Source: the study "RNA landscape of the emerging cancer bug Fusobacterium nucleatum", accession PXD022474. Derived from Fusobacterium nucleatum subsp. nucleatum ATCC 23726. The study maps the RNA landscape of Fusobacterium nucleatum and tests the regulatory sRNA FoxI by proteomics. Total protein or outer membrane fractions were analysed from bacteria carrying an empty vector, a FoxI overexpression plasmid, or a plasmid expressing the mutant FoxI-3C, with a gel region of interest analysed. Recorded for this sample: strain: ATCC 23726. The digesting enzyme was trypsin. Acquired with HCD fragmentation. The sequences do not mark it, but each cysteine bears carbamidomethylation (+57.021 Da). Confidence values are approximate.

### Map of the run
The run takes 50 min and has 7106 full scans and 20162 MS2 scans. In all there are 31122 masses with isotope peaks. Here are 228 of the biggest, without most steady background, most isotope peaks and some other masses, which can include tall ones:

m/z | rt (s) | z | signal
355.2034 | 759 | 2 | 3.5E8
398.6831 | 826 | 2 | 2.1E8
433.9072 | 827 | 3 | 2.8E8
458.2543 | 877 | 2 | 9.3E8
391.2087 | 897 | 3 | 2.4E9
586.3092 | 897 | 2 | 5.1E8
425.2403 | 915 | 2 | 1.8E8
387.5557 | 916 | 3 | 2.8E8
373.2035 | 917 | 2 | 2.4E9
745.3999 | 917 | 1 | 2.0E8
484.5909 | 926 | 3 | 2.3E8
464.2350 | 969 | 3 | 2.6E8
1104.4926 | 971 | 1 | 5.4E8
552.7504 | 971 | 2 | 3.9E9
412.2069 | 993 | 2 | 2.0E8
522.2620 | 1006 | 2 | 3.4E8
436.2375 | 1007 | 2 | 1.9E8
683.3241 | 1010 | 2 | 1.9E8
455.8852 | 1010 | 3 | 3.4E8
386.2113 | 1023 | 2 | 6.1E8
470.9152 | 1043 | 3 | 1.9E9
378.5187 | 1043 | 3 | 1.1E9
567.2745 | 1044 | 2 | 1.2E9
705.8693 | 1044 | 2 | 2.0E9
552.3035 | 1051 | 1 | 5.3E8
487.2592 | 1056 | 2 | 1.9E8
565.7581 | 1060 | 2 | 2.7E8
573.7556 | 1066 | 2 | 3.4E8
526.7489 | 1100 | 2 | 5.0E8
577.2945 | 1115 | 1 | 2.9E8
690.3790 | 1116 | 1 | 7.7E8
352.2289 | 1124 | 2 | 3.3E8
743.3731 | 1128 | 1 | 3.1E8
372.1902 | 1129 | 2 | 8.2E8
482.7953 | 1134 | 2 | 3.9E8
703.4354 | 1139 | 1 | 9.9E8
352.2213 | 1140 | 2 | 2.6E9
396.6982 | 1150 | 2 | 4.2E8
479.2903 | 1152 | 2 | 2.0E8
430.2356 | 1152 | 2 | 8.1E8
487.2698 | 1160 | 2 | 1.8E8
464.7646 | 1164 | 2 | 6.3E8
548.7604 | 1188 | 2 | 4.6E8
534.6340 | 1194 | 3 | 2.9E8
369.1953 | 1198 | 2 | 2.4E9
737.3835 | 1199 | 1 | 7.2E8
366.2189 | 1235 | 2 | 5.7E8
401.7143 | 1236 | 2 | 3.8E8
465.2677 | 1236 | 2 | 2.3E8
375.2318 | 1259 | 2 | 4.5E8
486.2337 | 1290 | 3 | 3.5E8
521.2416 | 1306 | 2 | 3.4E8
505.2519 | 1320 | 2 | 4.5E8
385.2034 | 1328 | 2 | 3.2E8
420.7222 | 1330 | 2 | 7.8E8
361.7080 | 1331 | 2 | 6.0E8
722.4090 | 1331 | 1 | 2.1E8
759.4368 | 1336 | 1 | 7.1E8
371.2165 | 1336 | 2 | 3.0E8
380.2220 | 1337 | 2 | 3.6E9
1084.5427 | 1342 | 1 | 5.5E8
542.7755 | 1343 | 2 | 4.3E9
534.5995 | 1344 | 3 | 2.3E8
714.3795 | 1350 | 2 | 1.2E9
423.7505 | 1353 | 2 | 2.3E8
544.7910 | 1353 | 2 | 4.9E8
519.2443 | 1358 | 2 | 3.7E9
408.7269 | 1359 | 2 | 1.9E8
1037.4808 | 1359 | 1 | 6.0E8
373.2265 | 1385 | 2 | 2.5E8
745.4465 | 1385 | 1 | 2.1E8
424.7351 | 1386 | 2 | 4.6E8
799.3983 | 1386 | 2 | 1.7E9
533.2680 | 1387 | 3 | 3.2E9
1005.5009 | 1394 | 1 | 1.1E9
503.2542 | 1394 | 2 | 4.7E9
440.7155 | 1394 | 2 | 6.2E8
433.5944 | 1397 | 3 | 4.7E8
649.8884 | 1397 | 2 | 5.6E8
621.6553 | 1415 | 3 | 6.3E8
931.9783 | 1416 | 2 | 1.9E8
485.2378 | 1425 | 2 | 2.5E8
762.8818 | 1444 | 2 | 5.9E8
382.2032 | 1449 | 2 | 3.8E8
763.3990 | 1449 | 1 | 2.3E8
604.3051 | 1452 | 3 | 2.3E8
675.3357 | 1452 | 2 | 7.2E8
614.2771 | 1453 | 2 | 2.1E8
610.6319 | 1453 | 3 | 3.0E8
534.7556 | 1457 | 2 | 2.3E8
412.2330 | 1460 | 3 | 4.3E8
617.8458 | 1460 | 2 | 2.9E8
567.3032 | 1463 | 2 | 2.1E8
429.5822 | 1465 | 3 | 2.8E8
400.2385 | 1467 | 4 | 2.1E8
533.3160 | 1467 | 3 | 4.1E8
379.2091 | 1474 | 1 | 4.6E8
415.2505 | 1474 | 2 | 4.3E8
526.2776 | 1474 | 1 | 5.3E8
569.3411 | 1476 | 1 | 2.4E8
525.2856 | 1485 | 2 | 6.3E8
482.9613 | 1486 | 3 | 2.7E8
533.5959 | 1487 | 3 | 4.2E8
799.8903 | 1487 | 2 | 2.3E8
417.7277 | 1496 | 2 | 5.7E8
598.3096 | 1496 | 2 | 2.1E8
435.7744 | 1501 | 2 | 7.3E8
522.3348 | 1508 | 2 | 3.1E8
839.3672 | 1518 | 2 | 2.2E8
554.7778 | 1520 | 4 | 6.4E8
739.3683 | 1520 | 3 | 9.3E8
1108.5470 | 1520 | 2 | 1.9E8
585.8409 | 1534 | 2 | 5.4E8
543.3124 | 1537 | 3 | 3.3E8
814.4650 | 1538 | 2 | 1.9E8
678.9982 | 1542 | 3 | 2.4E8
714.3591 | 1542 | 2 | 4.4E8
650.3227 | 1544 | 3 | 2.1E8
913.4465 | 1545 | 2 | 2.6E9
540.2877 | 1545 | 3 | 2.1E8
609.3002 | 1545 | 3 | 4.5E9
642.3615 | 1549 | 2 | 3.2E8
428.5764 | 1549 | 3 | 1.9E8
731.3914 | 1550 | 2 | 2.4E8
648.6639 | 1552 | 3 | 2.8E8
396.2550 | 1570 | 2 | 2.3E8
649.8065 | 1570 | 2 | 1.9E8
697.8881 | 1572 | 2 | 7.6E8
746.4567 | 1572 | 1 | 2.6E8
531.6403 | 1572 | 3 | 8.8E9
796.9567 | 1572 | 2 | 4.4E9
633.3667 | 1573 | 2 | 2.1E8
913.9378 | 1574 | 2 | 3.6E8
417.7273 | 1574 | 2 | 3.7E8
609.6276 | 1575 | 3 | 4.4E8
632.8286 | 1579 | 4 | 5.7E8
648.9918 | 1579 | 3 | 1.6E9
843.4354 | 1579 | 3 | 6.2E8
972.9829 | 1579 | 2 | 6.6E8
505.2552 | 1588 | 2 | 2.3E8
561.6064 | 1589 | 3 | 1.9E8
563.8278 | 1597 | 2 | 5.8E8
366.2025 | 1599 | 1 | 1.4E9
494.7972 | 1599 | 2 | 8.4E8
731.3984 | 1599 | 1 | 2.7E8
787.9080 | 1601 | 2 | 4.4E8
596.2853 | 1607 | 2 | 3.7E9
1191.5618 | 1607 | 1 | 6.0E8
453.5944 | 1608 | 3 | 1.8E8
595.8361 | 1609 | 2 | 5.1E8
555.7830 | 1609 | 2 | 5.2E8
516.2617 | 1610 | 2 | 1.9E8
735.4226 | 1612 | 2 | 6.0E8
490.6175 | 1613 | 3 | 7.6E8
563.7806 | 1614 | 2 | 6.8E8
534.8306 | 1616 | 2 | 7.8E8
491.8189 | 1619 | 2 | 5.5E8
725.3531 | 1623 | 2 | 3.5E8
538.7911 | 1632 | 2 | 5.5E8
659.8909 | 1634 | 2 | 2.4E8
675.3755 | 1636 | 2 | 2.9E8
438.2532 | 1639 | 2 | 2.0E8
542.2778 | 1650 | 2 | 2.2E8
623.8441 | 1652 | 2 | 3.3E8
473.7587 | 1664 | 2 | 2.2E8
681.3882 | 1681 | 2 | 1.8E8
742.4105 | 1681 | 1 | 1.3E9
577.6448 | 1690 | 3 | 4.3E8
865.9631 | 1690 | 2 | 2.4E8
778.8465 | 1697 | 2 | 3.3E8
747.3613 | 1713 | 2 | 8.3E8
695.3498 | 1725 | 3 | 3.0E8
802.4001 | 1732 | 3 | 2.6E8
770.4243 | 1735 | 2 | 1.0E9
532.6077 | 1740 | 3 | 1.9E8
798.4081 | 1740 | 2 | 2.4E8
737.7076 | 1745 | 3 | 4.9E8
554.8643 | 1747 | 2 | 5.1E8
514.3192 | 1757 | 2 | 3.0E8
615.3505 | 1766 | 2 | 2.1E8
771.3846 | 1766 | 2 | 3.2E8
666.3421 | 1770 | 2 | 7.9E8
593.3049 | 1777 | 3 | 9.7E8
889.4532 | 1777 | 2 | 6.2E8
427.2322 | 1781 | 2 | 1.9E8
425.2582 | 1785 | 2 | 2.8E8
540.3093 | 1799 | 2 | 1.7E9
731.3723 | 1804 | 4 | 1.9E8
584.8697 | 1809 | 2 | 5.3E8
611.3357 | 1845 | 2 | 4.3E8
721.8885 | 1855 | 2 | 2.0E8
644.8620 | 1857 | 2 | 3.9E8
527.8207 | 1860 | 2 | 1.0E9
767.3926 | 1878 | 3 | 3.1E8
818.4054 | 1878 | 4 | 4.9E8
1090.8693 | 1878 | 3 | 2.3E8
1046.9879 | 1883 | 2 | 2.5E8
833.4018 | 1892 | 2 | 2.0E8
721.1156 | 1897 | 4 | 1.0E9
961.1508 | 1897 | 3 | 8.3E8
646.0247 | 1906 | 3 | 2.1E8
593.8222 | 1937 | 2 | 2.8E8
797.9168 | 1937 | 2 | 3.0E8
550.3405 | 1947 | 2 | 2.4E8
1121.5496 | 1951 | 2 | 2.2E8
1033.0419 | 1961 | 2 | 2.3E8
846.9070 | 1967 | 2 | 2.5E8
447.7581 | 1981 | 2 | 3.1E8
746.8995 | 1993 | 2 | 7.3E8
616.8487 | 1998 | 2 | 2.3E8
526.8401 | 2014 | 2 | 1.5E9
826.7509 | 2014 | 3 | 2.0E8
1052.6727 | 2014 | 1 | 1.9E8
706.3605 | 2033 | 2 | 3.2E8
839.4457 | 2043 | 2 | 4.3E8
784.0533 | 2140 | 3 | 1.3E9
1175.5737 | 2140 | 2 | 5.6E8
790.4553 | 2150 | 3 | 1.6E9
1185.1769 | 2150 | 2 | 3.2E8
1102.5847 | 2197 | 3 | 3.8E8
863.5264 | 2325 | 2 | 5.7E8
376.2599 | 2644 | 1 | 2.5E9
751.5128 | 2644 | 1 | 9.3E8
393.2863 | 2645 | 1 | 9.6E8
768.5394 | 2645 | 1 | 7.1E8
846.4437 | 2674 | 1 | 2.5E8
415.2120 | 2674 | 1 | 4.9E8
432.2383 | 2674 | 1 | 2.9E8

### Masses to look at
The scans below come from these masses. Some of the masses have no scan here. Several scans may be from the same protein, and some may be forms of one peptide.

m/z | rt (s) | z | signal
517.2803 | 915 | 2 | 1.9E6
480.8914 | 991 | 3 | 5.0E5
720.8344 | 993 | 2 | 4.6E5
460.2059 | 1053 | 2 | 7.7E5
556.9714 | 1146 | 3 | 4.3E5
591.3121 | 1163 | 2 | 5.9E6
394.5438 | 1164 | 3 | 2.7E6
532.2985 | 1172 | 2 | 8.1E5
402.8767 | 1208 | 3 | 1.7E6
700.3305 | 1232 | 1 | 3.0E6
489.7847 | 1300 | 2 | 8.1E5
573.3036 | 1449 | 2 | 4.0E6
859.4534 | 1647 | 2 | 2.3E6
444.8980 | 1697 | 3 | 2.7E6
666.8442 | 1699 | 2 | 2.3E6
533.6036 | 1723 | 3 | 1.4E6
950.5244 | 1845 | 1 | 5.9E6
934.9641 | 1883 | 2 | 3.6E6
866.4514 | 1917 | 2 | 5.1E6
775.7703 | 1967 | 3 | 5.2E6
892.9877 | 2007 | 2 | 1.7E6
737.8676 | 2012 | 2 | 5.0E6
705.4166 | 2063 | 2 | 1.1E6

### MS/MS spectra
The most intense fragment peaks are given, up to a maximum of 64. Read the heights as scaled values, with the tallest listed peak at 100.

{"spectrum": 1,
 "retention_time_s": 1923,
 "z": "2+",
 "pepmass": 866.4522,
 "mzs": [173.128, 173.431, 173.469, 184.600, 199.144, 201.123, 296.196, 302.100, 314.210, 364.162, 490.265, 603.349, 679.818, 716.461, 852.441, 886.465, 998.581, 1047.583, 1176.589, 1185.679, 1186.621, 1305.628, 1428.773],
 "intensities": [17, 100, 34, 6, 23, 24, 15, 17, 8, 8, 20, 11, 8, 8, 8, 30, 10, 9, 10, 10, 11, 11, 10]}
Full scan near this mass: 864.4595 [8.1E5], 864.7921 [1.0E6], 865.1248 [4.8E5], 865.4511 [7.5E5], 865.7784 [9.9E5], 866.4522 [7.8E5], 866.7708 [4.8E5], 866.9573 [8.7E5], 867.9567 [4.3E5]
Interpreted peaks:
- y5, 490.265
- y6 +I, 603.349
- y11, 1176.589
- y12 +E, 1305.628
- b2 +LS, 201.123
- b3 +I, 314.210
- b3-H2O, 296.196
- a2, 173.128
ID: LSILEEDTDIIGQSAK, high, 90%
Protein: Sigma-54 interaction domain protein (atoC, D5RBS7)

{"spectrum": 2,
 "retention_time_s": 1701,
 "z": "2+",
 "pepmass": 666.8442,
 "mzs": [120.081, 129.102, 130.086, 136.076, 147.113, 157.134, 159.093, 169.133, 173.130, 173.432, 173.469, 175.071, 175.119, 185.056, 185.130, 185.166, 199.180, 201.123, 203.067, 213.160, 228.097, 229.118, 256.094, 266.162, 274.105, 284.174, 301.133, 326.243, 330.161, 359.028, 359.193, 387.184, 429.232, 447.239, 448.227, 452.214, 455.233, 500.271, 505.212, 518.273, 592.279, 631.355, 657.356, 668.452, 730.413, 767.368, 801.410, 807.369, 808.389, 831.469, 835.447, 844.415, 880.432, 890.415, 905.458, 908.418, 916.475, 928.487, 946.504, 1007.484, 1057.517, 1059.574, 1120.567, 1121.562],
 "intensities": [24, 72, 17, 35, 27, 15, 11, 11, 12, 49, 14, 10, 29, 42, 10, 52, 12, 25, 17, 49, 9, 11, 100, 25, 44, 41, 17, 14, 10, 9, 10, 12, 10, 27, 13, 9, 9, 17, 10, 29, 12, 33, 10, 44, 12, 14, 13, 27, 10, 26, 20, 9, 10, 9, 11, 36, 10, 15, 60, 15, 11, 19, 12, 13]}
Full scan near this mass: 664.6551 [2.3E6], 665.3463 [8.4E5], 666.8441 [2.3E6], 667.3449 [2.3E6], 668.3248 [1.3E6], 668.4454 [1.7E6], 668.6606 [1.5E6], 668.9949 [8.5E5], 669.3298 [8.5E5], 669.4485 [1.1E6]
Interpreted peaks:
- y1 +K, 147.113
- y2 +H, 284.174
- y3 +Y, 447.239
- y4 +A, 518.273
- y5 +L, 631.355
- y6 +V, 730.413
- y7 +T, 831.469
- y8 +D, 946.504
- y9 +I, 1059.574
- b2 +DS, 203.067
- b3 +A, 274.105
- b4 +I, 387.184
- y1-H2O, 129.102
- y1-NH3, 130.086
- y2-H2O, 266.162
- y8-H2O, 928.487
- b2-H2O, 185.056
- b3-H2O, 256.094
- a2, 175.071
- a4, 359.193
- int(AI-CO), 157.134
- int(TV-CO), 173.130
- int(AI), 185.130
- int(VL-CO), 185.166
- int(TV), 201.123
- int(VL), 213.160
- int(ID), 229.118
- int(IDTV), 429.232
- Y immonium, 136.076
ID: DSAIDTVLAYHK, very high, 99%
Protein: Autotransporter beta-domain protein (HMPREF0397_1762, D5REX7)

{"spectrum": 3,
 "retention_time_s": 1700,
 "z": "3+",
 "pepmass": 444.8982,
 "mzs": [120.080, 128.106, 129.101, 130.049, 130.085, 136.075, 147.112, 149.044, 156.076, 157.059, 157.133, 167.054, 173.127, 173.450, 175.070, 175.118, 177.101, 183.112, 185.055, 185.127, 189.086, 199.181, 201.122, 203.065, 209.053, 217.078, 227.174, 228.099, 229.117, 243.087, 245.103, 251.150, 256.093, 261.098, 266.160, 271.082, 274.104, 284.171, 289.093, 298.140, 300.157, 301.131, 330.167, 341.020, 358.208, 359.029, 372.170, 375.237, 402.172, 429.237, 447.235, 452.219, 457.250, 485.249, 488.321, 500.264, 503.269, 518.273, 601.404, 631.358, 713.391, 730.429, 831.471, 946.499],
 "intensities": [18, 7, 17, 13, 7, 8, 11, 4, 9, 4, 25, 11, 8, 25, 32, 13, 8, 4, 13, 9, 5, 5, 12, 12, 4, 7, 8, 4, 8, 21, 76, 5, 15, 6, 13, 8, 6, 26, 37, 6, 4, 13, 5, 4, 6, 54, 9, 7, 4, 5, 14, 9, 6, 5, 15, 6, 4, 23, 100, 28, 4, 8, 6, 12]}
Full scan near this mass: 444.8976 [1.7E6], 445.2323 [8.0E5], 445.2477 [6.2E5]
Same neutral mass as scan 2, at another charge and at about the same time. Shared peaks include scan 2's y1, y2, y3, y4, y5, y6, y7 and y8.
Interpreted peaks:
- y1 +K, 147.112
- y2 +H, 284.171
- y3 +Y, 447.235
- y4 +A, 518.273
- y5 +L, 631.358
- y6 +V, 730.429
- y7 +T, 831.471
- y8 +D, 946.499
- b2 +DS, 203.065
- b3 +A, 274.104
- y1-H2O, 129.101
- y1-NH3, 130.085
- y2-H2O, 266.160
- y4-H2O, 500.264
- y6-NH3, 713.391
- b2-H2O, 185.055
- b3-H2O, 256.093
- a2, 175.070
- int(AID), 300.157
- int(IDT), 330.167
- int(IDTV), 429.237
- int(LAYH), 485.249
- Y immonium, 136.075
ID: DSAIDTVLAYHK, very high, 99%
Protein: Autotransporter beta-domain protein (HMPREF0397_1762, D5REX7)

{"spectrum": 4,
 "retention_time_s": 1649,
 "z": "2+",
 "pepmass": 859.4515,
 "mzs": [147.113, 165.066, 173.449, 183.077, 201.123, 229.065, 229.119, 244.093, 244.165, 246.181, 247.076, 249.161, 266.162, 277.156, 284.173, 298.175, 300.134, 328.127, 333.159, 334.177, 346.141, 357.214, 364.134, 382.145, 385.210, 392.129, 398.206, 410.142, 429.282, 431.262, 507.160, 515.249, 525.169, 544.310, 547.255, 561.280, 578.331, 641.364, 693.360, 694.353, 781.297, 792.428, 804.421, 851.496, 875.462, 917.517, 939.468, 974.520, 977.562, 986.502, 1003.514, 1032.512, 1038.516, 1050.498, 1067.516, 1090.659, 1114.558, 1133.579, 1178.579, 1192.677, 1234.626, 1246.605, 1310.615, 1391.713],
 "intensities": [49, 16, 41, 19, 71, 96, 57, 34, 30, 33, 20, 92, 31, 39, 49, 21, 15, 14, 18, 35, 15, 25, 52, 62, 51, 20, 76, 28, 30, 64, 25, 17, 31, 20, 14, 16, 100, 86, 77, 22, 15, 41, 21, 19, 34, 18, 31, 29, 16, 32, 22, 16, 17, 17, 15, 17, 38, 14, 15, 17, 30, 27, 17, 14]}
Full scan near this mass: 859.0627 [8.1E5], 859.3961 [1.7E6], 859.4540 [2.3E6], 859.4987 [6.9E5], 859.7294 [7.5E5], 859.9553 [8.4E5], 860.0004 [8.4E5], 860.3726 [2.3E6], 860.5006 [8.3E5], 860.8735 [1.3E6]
Interpreted peaks:
- y1 +K, 147.113
- y2 +P, 244.165
- y4 +GK, 429.282
- y5 +N(+0.98), 544.310
- y6 +P, 641.364
- y7 +Y, 804.421
- y8 +I, 917.517
- y10 +TD, 1133.579
- y11 +T, 1234.626
- b2 +DI, 229.119
- b4 +VG, 385.210
- a2, 201.123
- a4, 357.214
- int(PN(+0.98)GK), 398.206
ID: DIVGVTTDIYPN(+0.98)GKPK, high, 95%
Protein: MORN repeat protein (HMPREF0397_0361, D5RAX6)

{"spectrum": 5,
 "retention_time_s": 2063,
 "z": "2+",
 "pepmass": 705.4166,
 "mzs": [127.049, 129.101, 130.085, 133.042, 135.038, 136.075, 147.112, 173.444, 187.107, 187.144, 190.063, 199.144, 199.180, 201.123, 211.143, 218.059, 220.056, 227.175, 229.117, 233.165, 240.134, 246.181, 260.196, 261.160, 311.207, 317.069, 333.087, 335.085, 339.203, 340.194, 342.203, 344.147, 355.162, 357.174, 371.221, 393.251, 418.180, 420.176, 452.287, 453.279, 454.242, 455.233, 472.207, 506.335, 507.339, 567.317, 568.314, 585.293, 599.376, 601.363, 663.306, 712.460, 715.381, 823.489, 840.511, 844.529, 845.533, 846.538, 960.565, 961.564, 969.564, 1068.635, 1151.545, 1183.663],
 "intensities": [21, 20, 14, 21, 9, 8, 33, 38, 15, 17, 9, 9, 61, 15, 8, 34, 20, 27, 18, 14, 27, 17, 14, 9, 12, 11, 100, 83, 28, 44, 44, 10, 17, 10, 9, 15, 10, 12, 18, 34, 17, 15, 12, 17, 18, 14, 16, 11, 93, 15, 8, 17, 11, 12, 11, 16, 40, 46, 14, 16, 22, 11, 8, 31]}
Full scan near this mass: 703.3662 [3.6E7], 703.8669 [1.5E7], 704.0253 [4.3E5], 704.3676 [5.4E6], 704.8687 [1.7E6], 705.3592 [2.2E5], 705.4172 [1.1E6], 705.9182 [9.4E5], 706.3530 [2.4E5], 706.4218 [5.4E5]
Interpreted peaks:
- y1 +K, 147.112
- y2 +I, 260.196
- y5 +PLE, 599.376
- y6 +L, 712.460
- y7 +Q, 840.511
- y8 +E, 969.564
- y9 +V, 1068.635
- y10 +D, 1183.663
- b2 +IL, 227.175
- b3 +D, 342.203
- y1-H2O, 129.101
- y1-NH3, 130.085
- y7-NH3, 823.489
- a2, 199.180
- int(QLP), 339.203
- int(DVE), 344.147
- int(VEQ), 357.174
- int(QLPL), 452.287
- int(DVEQ), 472.207
ID: ILDVEQLPLEIK, very high, 99%
Protein: Sigma-54 interaction domain protein (atoC, D5RBS7)

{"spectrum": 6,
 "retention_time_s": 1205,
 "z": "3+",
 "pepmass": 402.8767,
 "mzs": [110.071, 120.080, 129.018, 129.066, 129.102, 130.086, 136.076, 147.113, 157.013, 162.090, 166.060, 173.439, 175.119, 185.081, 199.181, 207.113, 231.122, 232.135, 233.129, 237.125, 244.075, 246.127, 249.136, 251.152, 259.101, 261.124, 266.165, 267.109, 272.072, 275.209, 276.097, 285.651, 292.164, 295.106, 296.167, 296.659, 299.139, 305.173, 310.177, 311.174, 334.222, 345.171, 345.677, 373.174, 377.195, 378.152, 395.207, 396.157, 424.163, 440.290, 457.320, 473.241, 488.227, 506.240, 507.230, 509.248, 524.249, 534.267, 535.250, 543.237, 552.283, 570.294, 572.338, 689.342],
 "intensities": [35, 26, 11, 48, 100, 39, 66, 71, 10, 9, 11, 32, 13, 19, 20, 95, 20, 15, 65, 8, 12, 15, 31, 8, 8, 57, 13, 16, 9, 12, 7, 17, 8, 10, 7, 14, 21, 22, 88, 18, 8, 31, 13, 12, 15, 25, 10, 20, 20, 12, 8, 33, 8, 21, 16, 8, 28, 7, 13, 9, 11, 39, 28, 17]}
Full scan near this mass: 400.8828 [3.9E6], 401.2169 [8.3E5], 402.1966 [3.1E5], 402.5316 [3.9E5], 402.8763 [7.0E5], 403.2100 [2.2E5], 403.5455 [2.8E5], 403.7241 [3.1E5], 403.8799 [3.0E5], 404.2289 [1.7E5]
Interpreted peaks:
- y1 +K, 147.113
- y2 +Y, 310.177
- y3 +Y, 473.241
- y3++, 237.125
- y4 +P, 570.294
- y4++, 285.651
- b2 +KH, 266.165
- b3 +E, 395.207
- b4 +E, 524.249
- y1-H2O, 129.102
- y1-NH3, 130.086
- y4-H2O, 552.283
- b2-NH3, 249.136
- b3-H2O, 377.195
- b4-H2O, 506.240
- H immonium, 110.071
- Y immonium, 136.076
ID: KHEEIPYYK, very high, 99%
Protein: MORN repeat protein (HMPREF0397_0361, D5RAX6)

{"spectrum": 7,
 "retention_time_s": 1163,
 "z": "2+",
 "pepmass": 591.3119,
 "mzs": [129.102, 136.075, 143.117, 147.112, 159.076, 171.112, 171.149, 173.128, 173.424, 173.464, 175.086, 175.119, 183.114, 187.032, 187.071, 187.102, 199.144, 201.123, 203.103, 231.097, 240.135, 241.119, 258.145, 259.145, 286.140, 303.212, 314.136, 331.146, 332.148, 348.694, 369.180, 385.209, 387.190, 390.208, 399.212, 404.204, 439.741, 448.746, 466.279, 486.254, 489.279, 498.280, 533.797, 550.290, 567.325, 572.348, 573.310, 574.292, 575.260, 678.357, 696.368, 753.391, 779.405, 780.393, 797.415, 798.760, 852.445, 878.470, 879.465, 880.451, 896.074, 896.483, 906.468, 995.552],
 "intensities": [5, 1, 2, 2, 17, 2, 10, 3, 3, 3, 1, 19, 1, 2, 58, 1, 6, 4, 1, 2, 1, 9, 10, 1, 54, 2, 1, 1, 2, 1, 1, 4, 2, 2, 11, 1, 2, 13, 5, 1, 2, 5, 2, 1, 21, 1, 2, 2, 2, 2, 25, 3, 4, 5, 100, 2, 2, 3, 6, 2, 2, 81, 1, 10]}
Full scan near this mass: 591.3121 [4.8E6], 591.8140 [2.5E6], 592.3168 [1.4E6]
Interpreted peaks:
- y1 +R, 175.119
- y2 +K, 303.212
- y3 +Y, 466.279
- y4 +T, 567.325
- y5 +E, 696.368
- y6 +T, 797.415
- y6++, 399.212
- y7 +V, 896.483
- y7++, 448.746
- y8 +V, 995.552
- y8++, 498.280
- y9++ +A, 533.797
- b2 +DA, 187.071
- b3 +V, 286.140
- b4 +V, 385.209
- b5 +T, 486.254
- y5-H2O, 678.357
- y6-H2O, 779.405
- y6-NH3, 780.393
- y6-H2O++, 390.208
- y7-H2O, 878.470
- y7-NH3, 879.465
- y7-H2O++, 439.741
- y8-H2O++, 489.279
- a2, 159.076
- a3, 258.145
- int(AV-CO), 143.117
- int(AV), 171.112
- int(VV-CO), 171.149
- int(VT-CO), 173.128
- int(VT-H2O), 183.114
- int(VV), 199.144
- int(VT), 201.123
- int(TE-CO), 203.103
- int(TE), 231.097
- int(TET-H2O), 314.136
- int(TET), 332.148
- Y immonium, 136.075
ID: DAVVTETYKR, very high, 99%
Protein: Large ribosomal subunit protein bL35 (rpmI, Q8RGH1)

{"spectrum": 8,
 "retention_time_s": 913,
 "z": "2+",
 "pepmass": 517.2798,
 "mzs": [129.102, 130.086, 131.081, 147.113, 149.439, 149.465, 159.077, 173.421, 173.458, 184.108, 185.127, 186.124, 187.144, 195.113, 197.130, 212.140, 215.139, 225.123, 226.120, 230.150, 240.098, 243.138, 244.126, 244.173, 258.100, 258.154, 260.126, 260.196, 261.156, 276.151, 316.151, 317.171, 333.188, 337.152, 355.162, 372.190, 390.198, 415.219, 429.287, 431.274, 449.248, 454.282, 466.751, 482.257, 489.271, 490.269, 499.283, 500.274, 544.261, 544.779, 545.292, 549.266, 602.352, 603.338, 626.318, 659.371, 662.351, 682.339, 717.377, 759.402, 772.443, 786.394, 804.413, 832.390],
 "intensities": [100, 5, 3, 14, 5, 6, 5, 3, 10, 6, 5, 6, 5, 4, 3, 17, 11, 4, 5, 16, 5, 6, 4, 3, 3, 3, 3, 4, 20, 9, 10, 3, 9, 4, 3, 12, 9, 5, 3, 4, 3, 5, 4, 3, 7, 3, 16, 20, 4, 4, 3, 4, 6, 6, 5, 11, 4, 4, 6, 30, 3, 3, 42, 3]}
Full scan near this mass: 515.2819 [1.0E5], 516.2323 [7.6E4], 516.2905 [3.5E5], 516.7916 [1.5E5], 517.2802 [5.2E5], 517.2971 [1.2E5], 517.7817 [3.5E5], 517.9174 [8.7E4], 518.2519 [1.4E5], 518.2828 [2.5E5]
Interpreted peaks:
- y1 +K, 147.113
- y2 +N, 261.156
- y3 +E, 390.198
- y4 +V, 489.271
- y5 +I, 602.352
- y6 +D, 717.377
- y7 +S, 804.413
- y8++ +K, 466.751
- b2 +TK, 230.150
- b5 +SDI, 545.292
- y1-H2O, 129.102
- y1-NH3, 130.086
- y2-NH3, 244.126
- y3-H2O, 372.190
- y7-H2O, 786.394
- b2-H2O, 212.140
- int(SDI), 316.151
- int(SDIV), 415.219
ID: TKSDIVENK, very high, 99%
Protein: Sigma-54 interaction domain protein (atoC, D5RBS7)

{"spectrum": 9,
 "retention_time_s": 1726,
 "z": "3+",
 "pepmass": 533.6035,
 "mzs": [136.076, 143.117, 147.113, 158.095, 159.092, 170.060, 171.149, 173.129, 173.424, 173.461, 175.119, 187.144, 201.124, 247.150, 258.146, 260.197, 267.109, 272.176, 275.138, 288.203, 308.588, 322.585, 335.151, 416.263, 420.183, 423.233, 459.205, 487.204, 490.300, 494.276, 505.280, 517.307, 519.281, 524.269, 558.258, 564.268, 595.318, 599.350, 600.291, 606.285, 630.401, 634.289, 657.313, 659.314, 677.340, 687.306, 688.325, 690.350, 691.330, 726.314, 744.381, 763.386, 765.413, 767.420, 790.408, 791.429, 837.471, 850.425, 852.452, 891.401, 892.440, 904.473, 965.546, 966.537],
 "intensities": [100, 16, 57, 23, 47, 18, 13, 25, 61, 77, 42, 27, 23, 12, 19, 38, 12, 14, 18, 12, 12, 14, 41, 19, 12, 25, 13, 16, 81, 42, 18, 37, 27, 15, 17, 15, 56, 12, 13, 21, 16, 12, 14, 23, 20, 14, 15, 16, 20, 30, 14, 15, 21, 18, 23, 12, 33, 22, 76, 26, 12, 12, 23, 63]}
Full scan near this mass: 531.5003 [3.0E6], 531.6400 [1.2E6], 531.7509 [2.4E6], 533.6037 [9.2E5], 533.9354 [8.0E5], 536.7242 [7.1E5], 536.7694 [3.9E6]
Interpreted peaks:
- y1 +R, 175.119
- y3 +TF, 423.233
- y4 +A, 494.276
- y5 +T, 595.318
- y7 +GI, 765.413
- y8 +S, 852.452
- y9 +I, 965.546
- b8, 891.401
- y1-NH3, 158.095
- int(ISG), 258.146
- Y immonium, 136.076
ID: FGYEHISGITATFR, very high, 99%
Protein: Autotransporter beta-domain protein (HMPREF0397_1762, D5REX7)

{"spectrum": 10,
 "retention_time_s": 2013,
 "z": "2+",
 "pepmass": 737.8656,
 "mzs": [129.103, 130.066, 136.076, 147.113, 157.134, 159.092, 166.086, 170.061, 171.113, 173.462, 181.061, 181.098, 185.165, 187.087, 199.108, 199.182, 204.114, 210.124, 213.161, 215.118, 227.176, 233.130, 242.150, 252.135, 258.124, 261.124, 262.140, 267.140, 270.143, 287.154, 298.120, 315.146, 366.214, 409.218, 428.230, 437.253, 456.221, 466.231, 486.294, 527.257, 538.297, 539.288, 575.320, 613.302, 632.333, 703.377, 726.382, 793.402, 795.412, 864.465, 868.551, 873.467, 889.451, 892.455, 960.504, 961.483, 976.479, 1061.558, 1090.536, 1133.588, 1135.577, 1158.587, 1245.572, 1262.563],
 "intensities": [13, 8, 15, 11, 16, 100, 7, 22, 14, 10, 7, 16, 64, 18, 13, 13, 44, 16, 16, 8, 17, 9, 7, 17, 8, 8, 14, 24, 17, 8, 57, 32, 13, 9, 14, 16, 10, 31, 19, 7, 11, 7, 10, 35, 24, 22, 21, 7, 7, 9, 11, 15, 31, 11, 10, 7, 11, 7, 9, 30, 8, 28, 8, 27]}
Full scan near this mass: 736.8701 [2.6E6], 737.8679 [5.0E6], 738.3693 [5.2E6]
Interpreted peaks:
- y1 +K, 147.113
- y2 +D, 262.140
- y4 +GF, 466.231
- y5 +F, 613.302
- y6 +L, 726.382
- y7 +Y, 889.451
- y8 +S, 976.479
- y9 +N, 1090.536
- y11 +GD, 1262.563
- b2 +VL, 213.161
- y1-H2O, 129.103
- a2, 185.165
- Y immonium, 136.076
ID: VLGDNSYLFGFDK, very high, 99%
Protein: MORN repeat protein (HMPREF0397_0361, D5RAX6)

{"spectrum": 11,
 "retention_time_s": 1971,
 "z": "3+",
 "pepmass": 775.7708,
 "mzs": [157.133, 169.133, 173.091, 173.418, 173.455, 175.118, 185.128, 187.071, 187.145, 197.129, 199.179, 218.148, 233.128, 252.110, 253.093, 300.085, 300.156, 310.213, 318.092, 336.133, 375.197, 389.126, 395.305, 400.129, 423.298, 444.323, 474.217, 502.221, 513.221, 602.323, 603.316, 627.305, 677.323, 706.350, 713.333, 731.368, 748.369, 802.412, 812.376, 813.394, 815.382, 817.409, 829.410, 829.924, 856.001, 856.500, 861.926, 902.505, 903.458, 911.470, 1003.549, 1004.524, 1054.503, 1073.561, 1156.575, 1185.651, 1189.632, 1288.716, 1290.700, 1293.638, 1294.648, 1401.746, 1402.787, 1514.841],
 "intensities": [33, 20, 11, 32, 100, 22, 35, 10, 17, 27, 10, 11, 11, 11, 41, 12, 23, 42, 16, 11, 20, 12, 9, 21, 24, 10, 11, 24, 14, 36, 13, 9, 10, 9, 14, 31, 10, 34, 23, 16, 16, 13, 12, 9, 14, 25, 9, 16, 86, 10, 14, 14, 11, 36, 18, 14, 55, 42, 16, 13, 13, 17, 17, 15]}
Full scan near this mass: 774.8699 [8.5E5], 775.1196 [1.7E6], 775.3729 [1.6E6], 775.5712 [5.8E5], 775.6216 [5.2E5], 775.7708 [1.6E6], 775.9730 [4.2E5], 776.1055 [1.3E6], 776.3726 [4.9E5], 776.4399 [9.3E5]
Interpreted peaks:
- y2 +AK, 218.148
- y4 +II, 444.323
- y12, 1189.632
- y13 +V, 1288.716
- y17++, 856.001
- b2 +IA, 185.128
- b3 +D, 300.156
- b5 +SD, 502.221
- a2, 157.133
- a5, 474.217
- y17++ isotope, 856.500
ID: IADSDLPVLIVGETGTGKDIIAK, high, 85%
Protein: Sigma-54 interaction domain protein (atoC, D5RBS7)
Likely also present: DHM(+15.99)ILDALTDAYHNIHM(+15.99)GITAENIAER (4+), giving y1 175.118, b2 253.093, y3 375.197, b3 400.129, y5 602.323, y6 731.368, y8 903.458, y10 1073.561

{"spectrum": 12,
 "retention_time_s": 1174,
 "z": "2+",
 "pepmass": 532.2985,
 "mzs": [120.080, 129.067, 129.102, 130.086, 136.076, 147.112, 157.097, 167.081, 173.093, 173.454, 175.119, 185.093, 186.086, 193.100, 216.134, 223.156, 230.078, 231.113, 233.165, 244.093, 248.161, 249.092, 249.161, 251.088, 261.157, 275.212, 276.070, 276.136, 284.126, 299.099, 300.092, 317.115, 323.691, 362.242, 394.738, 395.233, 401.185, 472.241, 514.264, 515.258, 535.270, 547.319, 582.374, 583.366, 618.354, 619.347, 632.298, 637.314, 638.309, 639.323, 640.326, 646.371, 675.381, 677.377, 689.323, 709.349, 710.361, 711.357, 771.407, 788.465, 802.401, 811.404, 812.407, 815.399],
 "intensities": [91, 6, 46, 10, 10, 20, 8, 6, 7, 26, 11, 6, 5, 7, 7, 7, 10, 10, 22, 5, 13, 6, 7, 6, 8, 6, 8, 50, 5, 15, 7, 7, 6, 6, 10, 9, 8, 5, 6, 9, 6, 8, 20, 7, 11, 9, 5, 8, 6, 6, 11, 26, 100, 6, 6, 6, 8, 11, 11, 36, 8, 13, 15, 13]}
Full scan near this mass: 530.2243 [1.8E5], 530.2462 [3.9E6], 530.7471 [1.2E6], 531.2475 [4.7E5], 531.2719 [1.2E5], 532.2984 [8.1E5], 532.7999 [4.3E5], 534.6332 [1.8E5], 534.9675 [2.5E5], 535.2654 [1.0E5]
Interpreted peaks:
- y1 +K, 147.112
- y2 +K, 275.212
- y3 +S, 362.242
- y5 +NA, 547.319
- y6 +A, 618.354
- y7 +G, 675.381
- y8 +L, 788.465
- y8++, 394.738
- b2 +GA, 129.067
- b3 +F, 276.136
- y1-H2O, 129.102
- y1-NH3, 130.086
- int(AN), 186.086
- int(SK), 216.134
- F immonium, 120.080
ID: GAFLGANASKK, very high, 99%
Protein: Sigma-54 interaction domain protein (atoC, D5RBS7)

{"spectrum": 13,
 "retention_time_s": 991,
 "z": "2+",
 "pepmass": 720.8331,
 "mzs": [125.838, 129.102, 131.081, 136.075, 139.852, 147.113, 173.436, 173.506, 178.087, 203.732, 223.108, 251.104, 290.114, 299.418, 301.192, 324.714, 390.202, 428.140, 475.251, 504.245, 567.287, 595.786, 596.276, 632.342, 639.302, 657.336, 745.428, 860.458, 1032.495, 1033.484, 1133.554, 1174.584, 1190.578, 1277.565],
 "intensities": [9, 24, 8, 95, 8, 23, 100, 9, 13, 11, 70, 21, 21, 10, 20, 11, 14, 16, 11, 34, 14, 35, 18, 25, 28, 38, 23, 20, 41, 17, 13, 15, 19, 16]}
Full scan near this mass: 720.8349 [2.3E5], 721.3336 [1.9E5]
Interpreted peaks:
- y1 +K, 147.113
- y3 +NE, 390.202
- y4 +N, 504.245
- y5 +K, 632.342
- y6 +L, 745.428
- y7 +D, 860.458
- y9 +GD, 1032.495
- y10 +T, 1133.554
- y10++, 567.287
- y11 +G, 1190.578
- y11++, 595.786
- y12++ +S, 639.302
- b2 +YS, 251.104
- y1-H2O, 129.102
- b3-H2O, 290.114
- b10-H2O, 1033.484
- a2, 223.108
- Y immonium, 136.075
ID: YSGTGDDLKNNEK, very high, 99%
Protein: Multifunctional fusion protein (rph, A0A2N6TI42)

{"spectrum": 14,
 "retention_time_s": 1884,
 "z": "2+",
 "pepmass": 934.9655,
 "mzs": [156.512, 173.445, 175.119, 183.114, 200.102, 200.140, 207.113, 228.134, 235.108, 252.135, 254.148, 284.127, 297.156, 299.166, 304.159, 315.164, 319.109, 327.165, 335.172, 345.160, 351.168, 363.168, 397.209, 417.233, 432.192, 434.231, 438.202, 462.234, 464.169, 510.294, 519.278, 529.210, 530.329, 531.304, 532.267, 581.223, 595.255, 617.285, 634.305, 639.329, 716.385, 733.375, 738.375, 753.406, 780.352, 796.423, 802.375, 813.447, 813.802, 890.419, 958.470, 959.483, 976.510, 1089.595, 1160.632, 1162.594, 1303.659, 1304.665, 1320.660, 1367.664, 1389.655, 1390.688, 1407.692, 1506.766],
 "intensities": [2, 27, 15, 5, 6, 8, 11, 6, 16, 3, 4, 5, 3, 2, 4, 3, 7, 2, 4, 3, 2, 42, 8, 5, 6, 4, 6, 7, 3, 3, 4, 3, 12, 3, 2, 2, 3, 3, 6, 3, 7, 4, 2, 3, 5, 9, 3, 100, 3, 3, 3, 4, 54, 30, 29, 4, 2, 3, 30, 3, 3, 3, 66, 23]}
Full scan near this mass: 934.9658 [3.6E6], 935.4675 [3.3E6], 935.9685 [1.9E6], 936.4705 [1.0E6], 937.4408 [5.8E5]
Interpreted peaks:
- y1 +R, 175.119
- y2 +E, 304.159
- y4 +LI, 530.329
- y7 +PGE, 813.447
- y8 +Y, 976.510
- y9 +L, 1089.595
- y10 +A, 1160.632
- y11 +C, 1320.660
- y12 +S, 1407.692
- y13 +V, 1506.766
- b2 +YA, 235.108
- b3 +Q, 363.168
- b4 +V, 462.234
- y7-NH3, 796.423
- y8-NH3, 959.483
- b3-H2O, 345.160
- a2, 207.113
- a3, 335.172
- int(AQ), 200.102
- int(QV-CO), 200.140
- int(QV), 228.134
- int(PGE), 284.127
- int(QVS-H2O), 297.156
- int(QVS), 315.164
- int(SCA), 319.109
- int(PGEL), 397.209
- int(SCAL), 432.192
- int(PGELI), 510.294
ID: YAQVSCALYPGELIER, very high, 99%
Protein: Sigma-54 interaction domain protein (atoC, D5RBS7)

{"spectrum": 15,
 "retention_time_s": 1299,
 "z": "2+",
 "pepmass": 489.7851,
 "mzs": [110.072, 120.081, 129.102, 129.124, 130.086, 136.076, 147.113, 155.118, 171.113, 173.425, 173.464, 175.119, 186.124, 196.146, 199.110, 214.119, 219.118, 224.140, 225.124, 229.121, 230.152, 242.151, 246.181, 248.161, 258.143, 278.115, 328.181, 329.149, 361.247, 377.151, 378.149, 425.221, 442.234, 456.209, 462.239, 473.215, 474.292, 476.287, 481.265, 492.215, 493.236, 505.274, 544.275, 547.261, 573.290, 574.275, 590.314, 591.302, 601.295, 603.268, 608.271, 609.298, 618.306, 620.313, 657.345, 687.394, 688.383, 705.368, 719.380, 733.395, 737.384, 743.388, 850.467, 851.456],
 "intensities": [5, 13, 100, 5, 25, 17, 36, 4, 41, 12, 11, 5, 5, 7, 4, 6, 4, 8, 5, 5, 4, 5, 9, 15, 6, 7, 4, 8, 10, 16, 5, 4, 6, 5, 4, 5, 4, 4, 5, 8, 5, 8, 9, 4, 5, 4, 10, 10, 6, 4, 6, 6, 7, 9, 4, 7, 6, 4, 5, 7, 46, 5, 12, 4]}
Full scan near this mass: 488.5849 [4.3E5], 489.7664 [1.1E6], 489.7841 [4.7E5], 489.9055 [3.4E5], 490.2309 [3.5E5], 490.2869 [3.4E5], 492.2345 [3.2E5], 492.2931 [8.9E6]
Interpreted peaks:
- y1 +K, 147.113
- y2 +V, 246.181
- y4 +DI, 474.292
- y6 +NV, 687.394
- y7 +Y, 850.467
- b4, 505.274
- b5 +D, 620.313
- b6 +I, 733.395
- y1-H2O, 129.102
- y1-NH3, 130.086
- b5-NH3, 603.268
- p-NH3++, 481.265
- Y immonium, 136.076
ID: KYNVDIVK, very high, 99%
Protein: Heptosyltransferase (HMPREF0397_2063, D5RFS8)

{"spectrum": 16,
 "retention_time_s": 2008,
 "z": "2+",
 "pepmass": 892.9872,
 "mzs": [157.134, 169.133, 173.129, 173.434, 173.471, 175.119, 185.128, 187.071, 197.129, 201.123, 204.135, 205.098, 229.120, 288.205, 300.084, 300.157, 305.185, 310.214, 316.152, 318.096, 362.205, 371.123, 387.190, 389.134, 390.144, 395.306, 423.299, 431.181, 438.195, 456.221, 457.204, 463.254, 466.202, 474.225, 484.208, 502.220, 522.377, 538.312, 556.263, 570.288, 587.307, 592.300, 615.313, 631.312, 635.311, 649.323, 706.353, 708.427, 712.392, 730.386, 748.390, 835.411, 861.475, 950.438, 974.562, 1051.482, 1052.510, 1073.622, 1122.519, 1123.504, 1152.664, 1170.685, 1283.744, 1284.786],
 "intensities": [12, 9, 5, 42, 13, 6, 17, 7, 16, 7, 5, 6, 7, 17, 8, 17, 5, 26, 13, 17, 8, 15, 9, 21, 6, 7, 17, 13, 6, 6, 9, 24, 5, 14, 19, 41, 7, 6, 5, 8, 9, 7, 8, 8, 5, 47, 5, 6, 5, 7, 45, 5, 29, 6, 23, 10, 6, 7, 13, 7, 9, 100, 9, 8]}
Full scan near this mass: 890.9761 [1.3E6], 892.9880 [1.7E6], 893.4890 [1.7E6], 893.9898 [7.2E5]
Against scan 11, the neutral mass is about 540.33 Da lighter. Recurring here: that scan's b2, b3 and b5. Moved by the same mass: scan 11's y13 to 748.390 (y8 here).
Interpreted peaks:
- y2 +GK, 204.135
- y3 +T, 305.185
- y4 +G, 362.205
- y5 +T, 463.254
- y6 +E, 592.300
- y7 +G, 649.323
- y8 +V, 748.390
- y9 +I, 861.475
- y10 +L, 974.562
- y11 +V, 1073.622
- y12 +P, 1170.685
- y13 +L, 1283.744
- b2 +IA, 185.128
- b3 +D, 300.157
- b4 +S, 387.190
- b5 +D, 502.220
- b6 +L, 615.313
- y7-H2O, 631.312
- y8-H2O, 730.386
- y12-H2O, 1152.664
- b5-H2O, 484.208
- a2, 157.134
- a5, 474.225
- a6, 587.307
- int(PV-CO), 169.133
- int(AD), 187.071
- int(PV), 197.129
- int(DL-CO), 201.123
- int(DL), 229.120
- int(DSD-H2O), 300.084
- int(LPV), 310.214
- int(SDL), 316.152
- int(DSD), 318.096
- int(ADSD), 389.134
- int(LPVL), 423.299
- int(DSDL), 431.181
ID: IADSDLPVLIVGETGTGK, very high, 99%
Protein: Sigma-54 interaction domain protein (atoC, D5RBS7)

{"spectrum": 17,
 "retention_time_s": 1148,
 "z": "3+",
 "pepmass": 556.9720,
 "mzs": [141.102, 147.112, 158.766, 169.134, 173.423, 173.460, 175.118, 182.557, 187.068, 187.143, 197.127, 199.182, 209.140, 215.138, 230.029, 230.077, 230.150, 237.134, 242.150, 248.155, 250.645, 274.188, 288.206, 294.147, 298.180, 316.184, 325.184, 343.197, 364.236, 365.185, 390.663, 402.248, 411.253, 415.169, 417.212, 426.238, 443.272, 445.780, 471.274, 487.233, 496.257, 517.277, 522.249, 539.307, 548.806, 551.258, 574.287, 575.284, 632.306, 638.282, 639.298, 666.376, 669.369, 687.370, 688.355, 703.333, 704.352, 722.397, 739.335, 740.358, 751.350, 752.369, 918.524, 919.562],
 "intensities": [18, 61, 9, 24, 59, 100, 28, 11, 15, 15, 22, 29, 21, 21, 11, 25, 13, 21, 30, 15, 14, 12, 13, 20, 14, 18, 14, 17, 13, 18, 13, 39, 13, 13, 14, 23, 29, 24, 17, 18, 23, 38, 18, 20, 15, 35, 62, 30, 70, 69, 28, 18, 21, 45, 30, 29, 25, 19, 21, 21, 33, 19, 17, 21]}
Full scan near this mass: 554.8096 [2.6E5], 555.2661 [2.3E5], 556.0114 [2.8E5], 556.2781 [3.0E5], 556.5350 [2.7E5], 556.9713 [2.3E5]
Interpreted peaks:
- y1 +K, 147.112
- y2 +M(+15.99), 294.147
- y3 +A, 365.185
- y5 +GE, 551.258
- y6 +S, 638.282
- y7 +I, 751.350
- b3 +ILH, 364.236
- b8, 918.524
- y2-CH4SO, 230.150
- y7-CH4SO, 687.370
- y8-NH3++, 417.212
- a2, 199.182
ID: ILHKETPVISGEAM(+15.99)K, moderate, 70%
Protein: Sigma-54 interaction domain protein (atoC, D5RBS7), if the peptide is right

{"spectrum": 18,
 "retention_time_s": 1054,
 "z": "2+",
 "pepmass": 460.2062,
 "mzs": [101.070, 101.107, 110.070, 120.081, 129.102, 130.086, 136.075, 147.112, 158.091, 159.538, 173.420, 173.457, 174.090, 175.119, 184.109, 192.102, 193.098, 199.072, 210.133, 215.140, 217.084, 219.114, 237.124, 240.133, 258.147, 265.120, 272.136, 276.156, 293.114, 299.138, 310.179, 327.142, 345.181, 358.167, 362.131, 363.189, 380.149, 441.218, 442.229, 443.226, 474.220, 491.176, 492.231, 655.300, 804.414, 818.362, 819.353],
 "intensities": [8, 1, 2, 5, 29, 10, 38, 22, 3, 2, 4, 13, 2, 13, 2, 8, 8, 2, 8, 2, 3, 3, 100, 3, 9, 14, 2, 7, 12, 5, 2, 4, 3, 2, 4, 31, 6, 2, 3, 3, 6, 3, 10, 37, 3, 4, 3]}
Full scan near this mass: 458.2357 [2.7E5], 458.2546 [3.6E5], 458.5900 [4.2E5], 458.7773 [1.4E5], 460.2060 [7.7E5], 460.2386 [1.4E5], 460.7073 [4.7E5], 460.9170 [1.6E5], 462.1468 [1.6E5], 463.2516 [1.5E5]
Interpreted peaks:
- y1 +K, 147.112
- y2 +E, 276.156
- y3 +S, 363.189
- y4 +E, 492.231
- y5 +Y, 655.300
- y6 +Y, 818.362
- b2 +TY, 265.120
- y1-H2O, 129.102
- y1-NH3, 130.086
- y2-H2O, 258.147
- y3-H2O, 345.181
- y4-H2O, 474.220
- a2, 237.124
- int(ES-H2O), 199.072
- int(ES), 217.084
- int(YE), 293.114
- int(YES), 380.149
- K immonium, 101.107
- Y immonium, 136.075
ID: TYYESEK, very high, 99%
Protein: MORN repeat protein (HMPREF0397_0361, D5RAX6)

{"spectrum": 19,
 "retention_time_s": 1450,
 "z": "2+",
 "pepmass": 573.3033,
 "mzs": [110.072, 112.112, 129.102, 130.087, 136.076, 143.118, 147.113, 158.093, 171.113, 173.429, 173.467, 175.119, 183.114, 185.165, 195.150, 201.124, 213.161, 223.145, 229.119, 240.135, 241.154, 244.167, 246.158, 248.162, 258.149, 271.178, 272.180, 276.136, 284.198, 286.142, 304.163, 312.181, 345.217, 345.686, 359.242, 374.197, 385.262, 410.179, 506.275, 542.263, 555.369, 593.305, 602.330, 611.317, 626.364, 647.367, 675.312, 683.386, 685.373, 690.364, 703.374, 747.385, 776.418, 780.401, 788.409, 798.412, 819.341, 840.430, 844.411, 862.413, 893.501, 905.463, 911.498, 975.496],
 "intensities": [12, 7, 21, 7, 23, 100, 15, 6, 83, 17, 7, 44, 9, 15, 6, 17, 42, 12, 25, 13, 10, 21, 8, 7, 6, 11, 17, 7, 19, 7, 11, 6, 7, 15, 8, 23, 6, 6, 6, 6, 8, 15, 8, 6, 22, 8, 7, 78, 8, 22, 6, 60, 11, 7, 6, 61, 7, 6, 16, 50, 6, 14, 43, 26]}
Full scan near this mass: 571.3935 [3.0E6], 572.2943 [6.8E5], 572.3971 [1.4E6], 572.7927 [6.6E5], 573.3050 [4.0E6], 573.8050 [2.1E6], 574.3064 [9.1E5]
Interpreted peaks:
- y1 +R, 175.119
- y2 +A, 246.158
- y3 +I, 359.242
- y4 +M(+15.99), 506.275
- y5 +S, 593.305
- y6 +P, 690.364
- y6++, 345.686
- y7 +G, 747.385
- y7++, 374.197
- y8 +D, 862.413
- y9 +L, 975.496
- b2 +AV, 171.113
- b3 +L, 284.198
- y1-NH3, 158.093
- y6-CH4SO, 626.364
- y7-CH4SO, 683.386
- y8-CH4SO, 798.412
- y8-H2O, 844.411
- y9-CH4SO, 911.498
- a2, 143.118
- int(VL-CO), 185.165
- int(LD-CO), 201.124
- int(VL), 213.161
- int(LD), 229.119
- int(LDG), 286.142
ID: AVLDGPSM(+15.99)IAR, very high, 99%
Protein: MORN repeat protein (HMPREF0397_0361, D5RAX6)

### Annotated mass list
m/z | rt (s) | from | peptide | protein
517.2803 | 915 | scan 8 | TKSDIVENK | atoC
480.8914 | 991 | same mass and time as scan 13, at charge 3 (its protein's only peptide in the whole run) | YSGTGDDLKNNEK | rph (rests on one peptide)
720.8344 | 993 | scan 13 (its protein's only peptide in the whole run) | YSGTGDDLKNNEK | rph (rests on one peptide)
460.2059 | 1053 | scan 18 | TYYESEK | MORN repeat protein (D5RAX6)
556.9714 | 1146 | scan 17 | ILHKETPVISGEAM(+15.99)K (uncertain) | atoC, if the peptide is right
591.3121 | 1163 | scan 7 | DAVVTETYKR | rpmI
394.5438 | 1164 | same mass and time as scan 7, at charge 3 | DAVVTETYKR | rpmI
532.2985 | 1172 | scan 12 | GAFLGANASKK | atoC
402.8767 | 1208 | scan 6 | KHEEIPYYK | MORN repeat protein (D5RAX6)
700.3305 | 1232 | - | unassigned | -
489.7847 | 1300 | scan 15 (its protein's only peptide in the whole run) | KYNVDIVK | Heptosyltransferase (D5RFS8) (rests on one peptide)
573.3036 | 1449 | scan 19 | AVLDGPSM(+15.99)IAR | MORN repeat protein (D5RAX6)
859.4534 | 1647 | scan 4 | DIVGVTTDIYPN(+0.98)GKPK | MORN repeat protein (D5RAX6)
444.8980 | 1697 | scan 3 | DSAIDTVLAYHK | Autotransporter beta-domain protein (D5REX7)
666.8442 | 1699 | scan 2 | DSAIDTVLAYHK | Autotransporter beta-domain protein (D5REX7)
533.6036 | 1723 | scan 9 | FGYEHISGITATFR | Autotransporter beta-domain protein (D5REX7)
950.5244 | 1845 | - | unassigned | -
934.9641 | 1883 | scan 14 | YAQVSCALYPGELIER | atoC
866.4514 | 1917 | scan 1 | LSILEEDTDIIGQSAK | atoC
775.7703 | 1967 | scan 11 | IADSDLPVLIVGETGTGKDIIAK | atoC
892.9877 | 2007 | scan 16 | IADSDLPVLIVGETGTGK | atoC
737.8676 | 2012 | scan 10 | VLGDNSYLFGFDK | MORN repeat protein (D5RAX6)
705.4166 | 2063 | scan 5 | ILDVEQLPLEIK | atoC

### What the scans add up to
- Scans 1, 5, 8, 11, 12, 14 and 16: 7 peptides of Sigma-54 interaction domain protein (atoC, D5RBS7). These scans cover residues 133-148, 159-181, 194-209, 217-227 and 377-397 of its 461 residues. Scan 17 may belong here too.
- Scans 2, 3 and 9: 2 peptides of Autotransporter beta-domain protein (HMPREF0397_1762, D5REX7). These scans cover residues 1237-1248 and 1470-1483 of its 1501 residues.
- Scans 4, 6, 10, 18 and 19: 5 peptides of MORN repeat protein (HMPREF0397_0361, D5RAX6). These scans cover residues 72-84, 95-105, 130-145 and 276-291 of its 355 residues.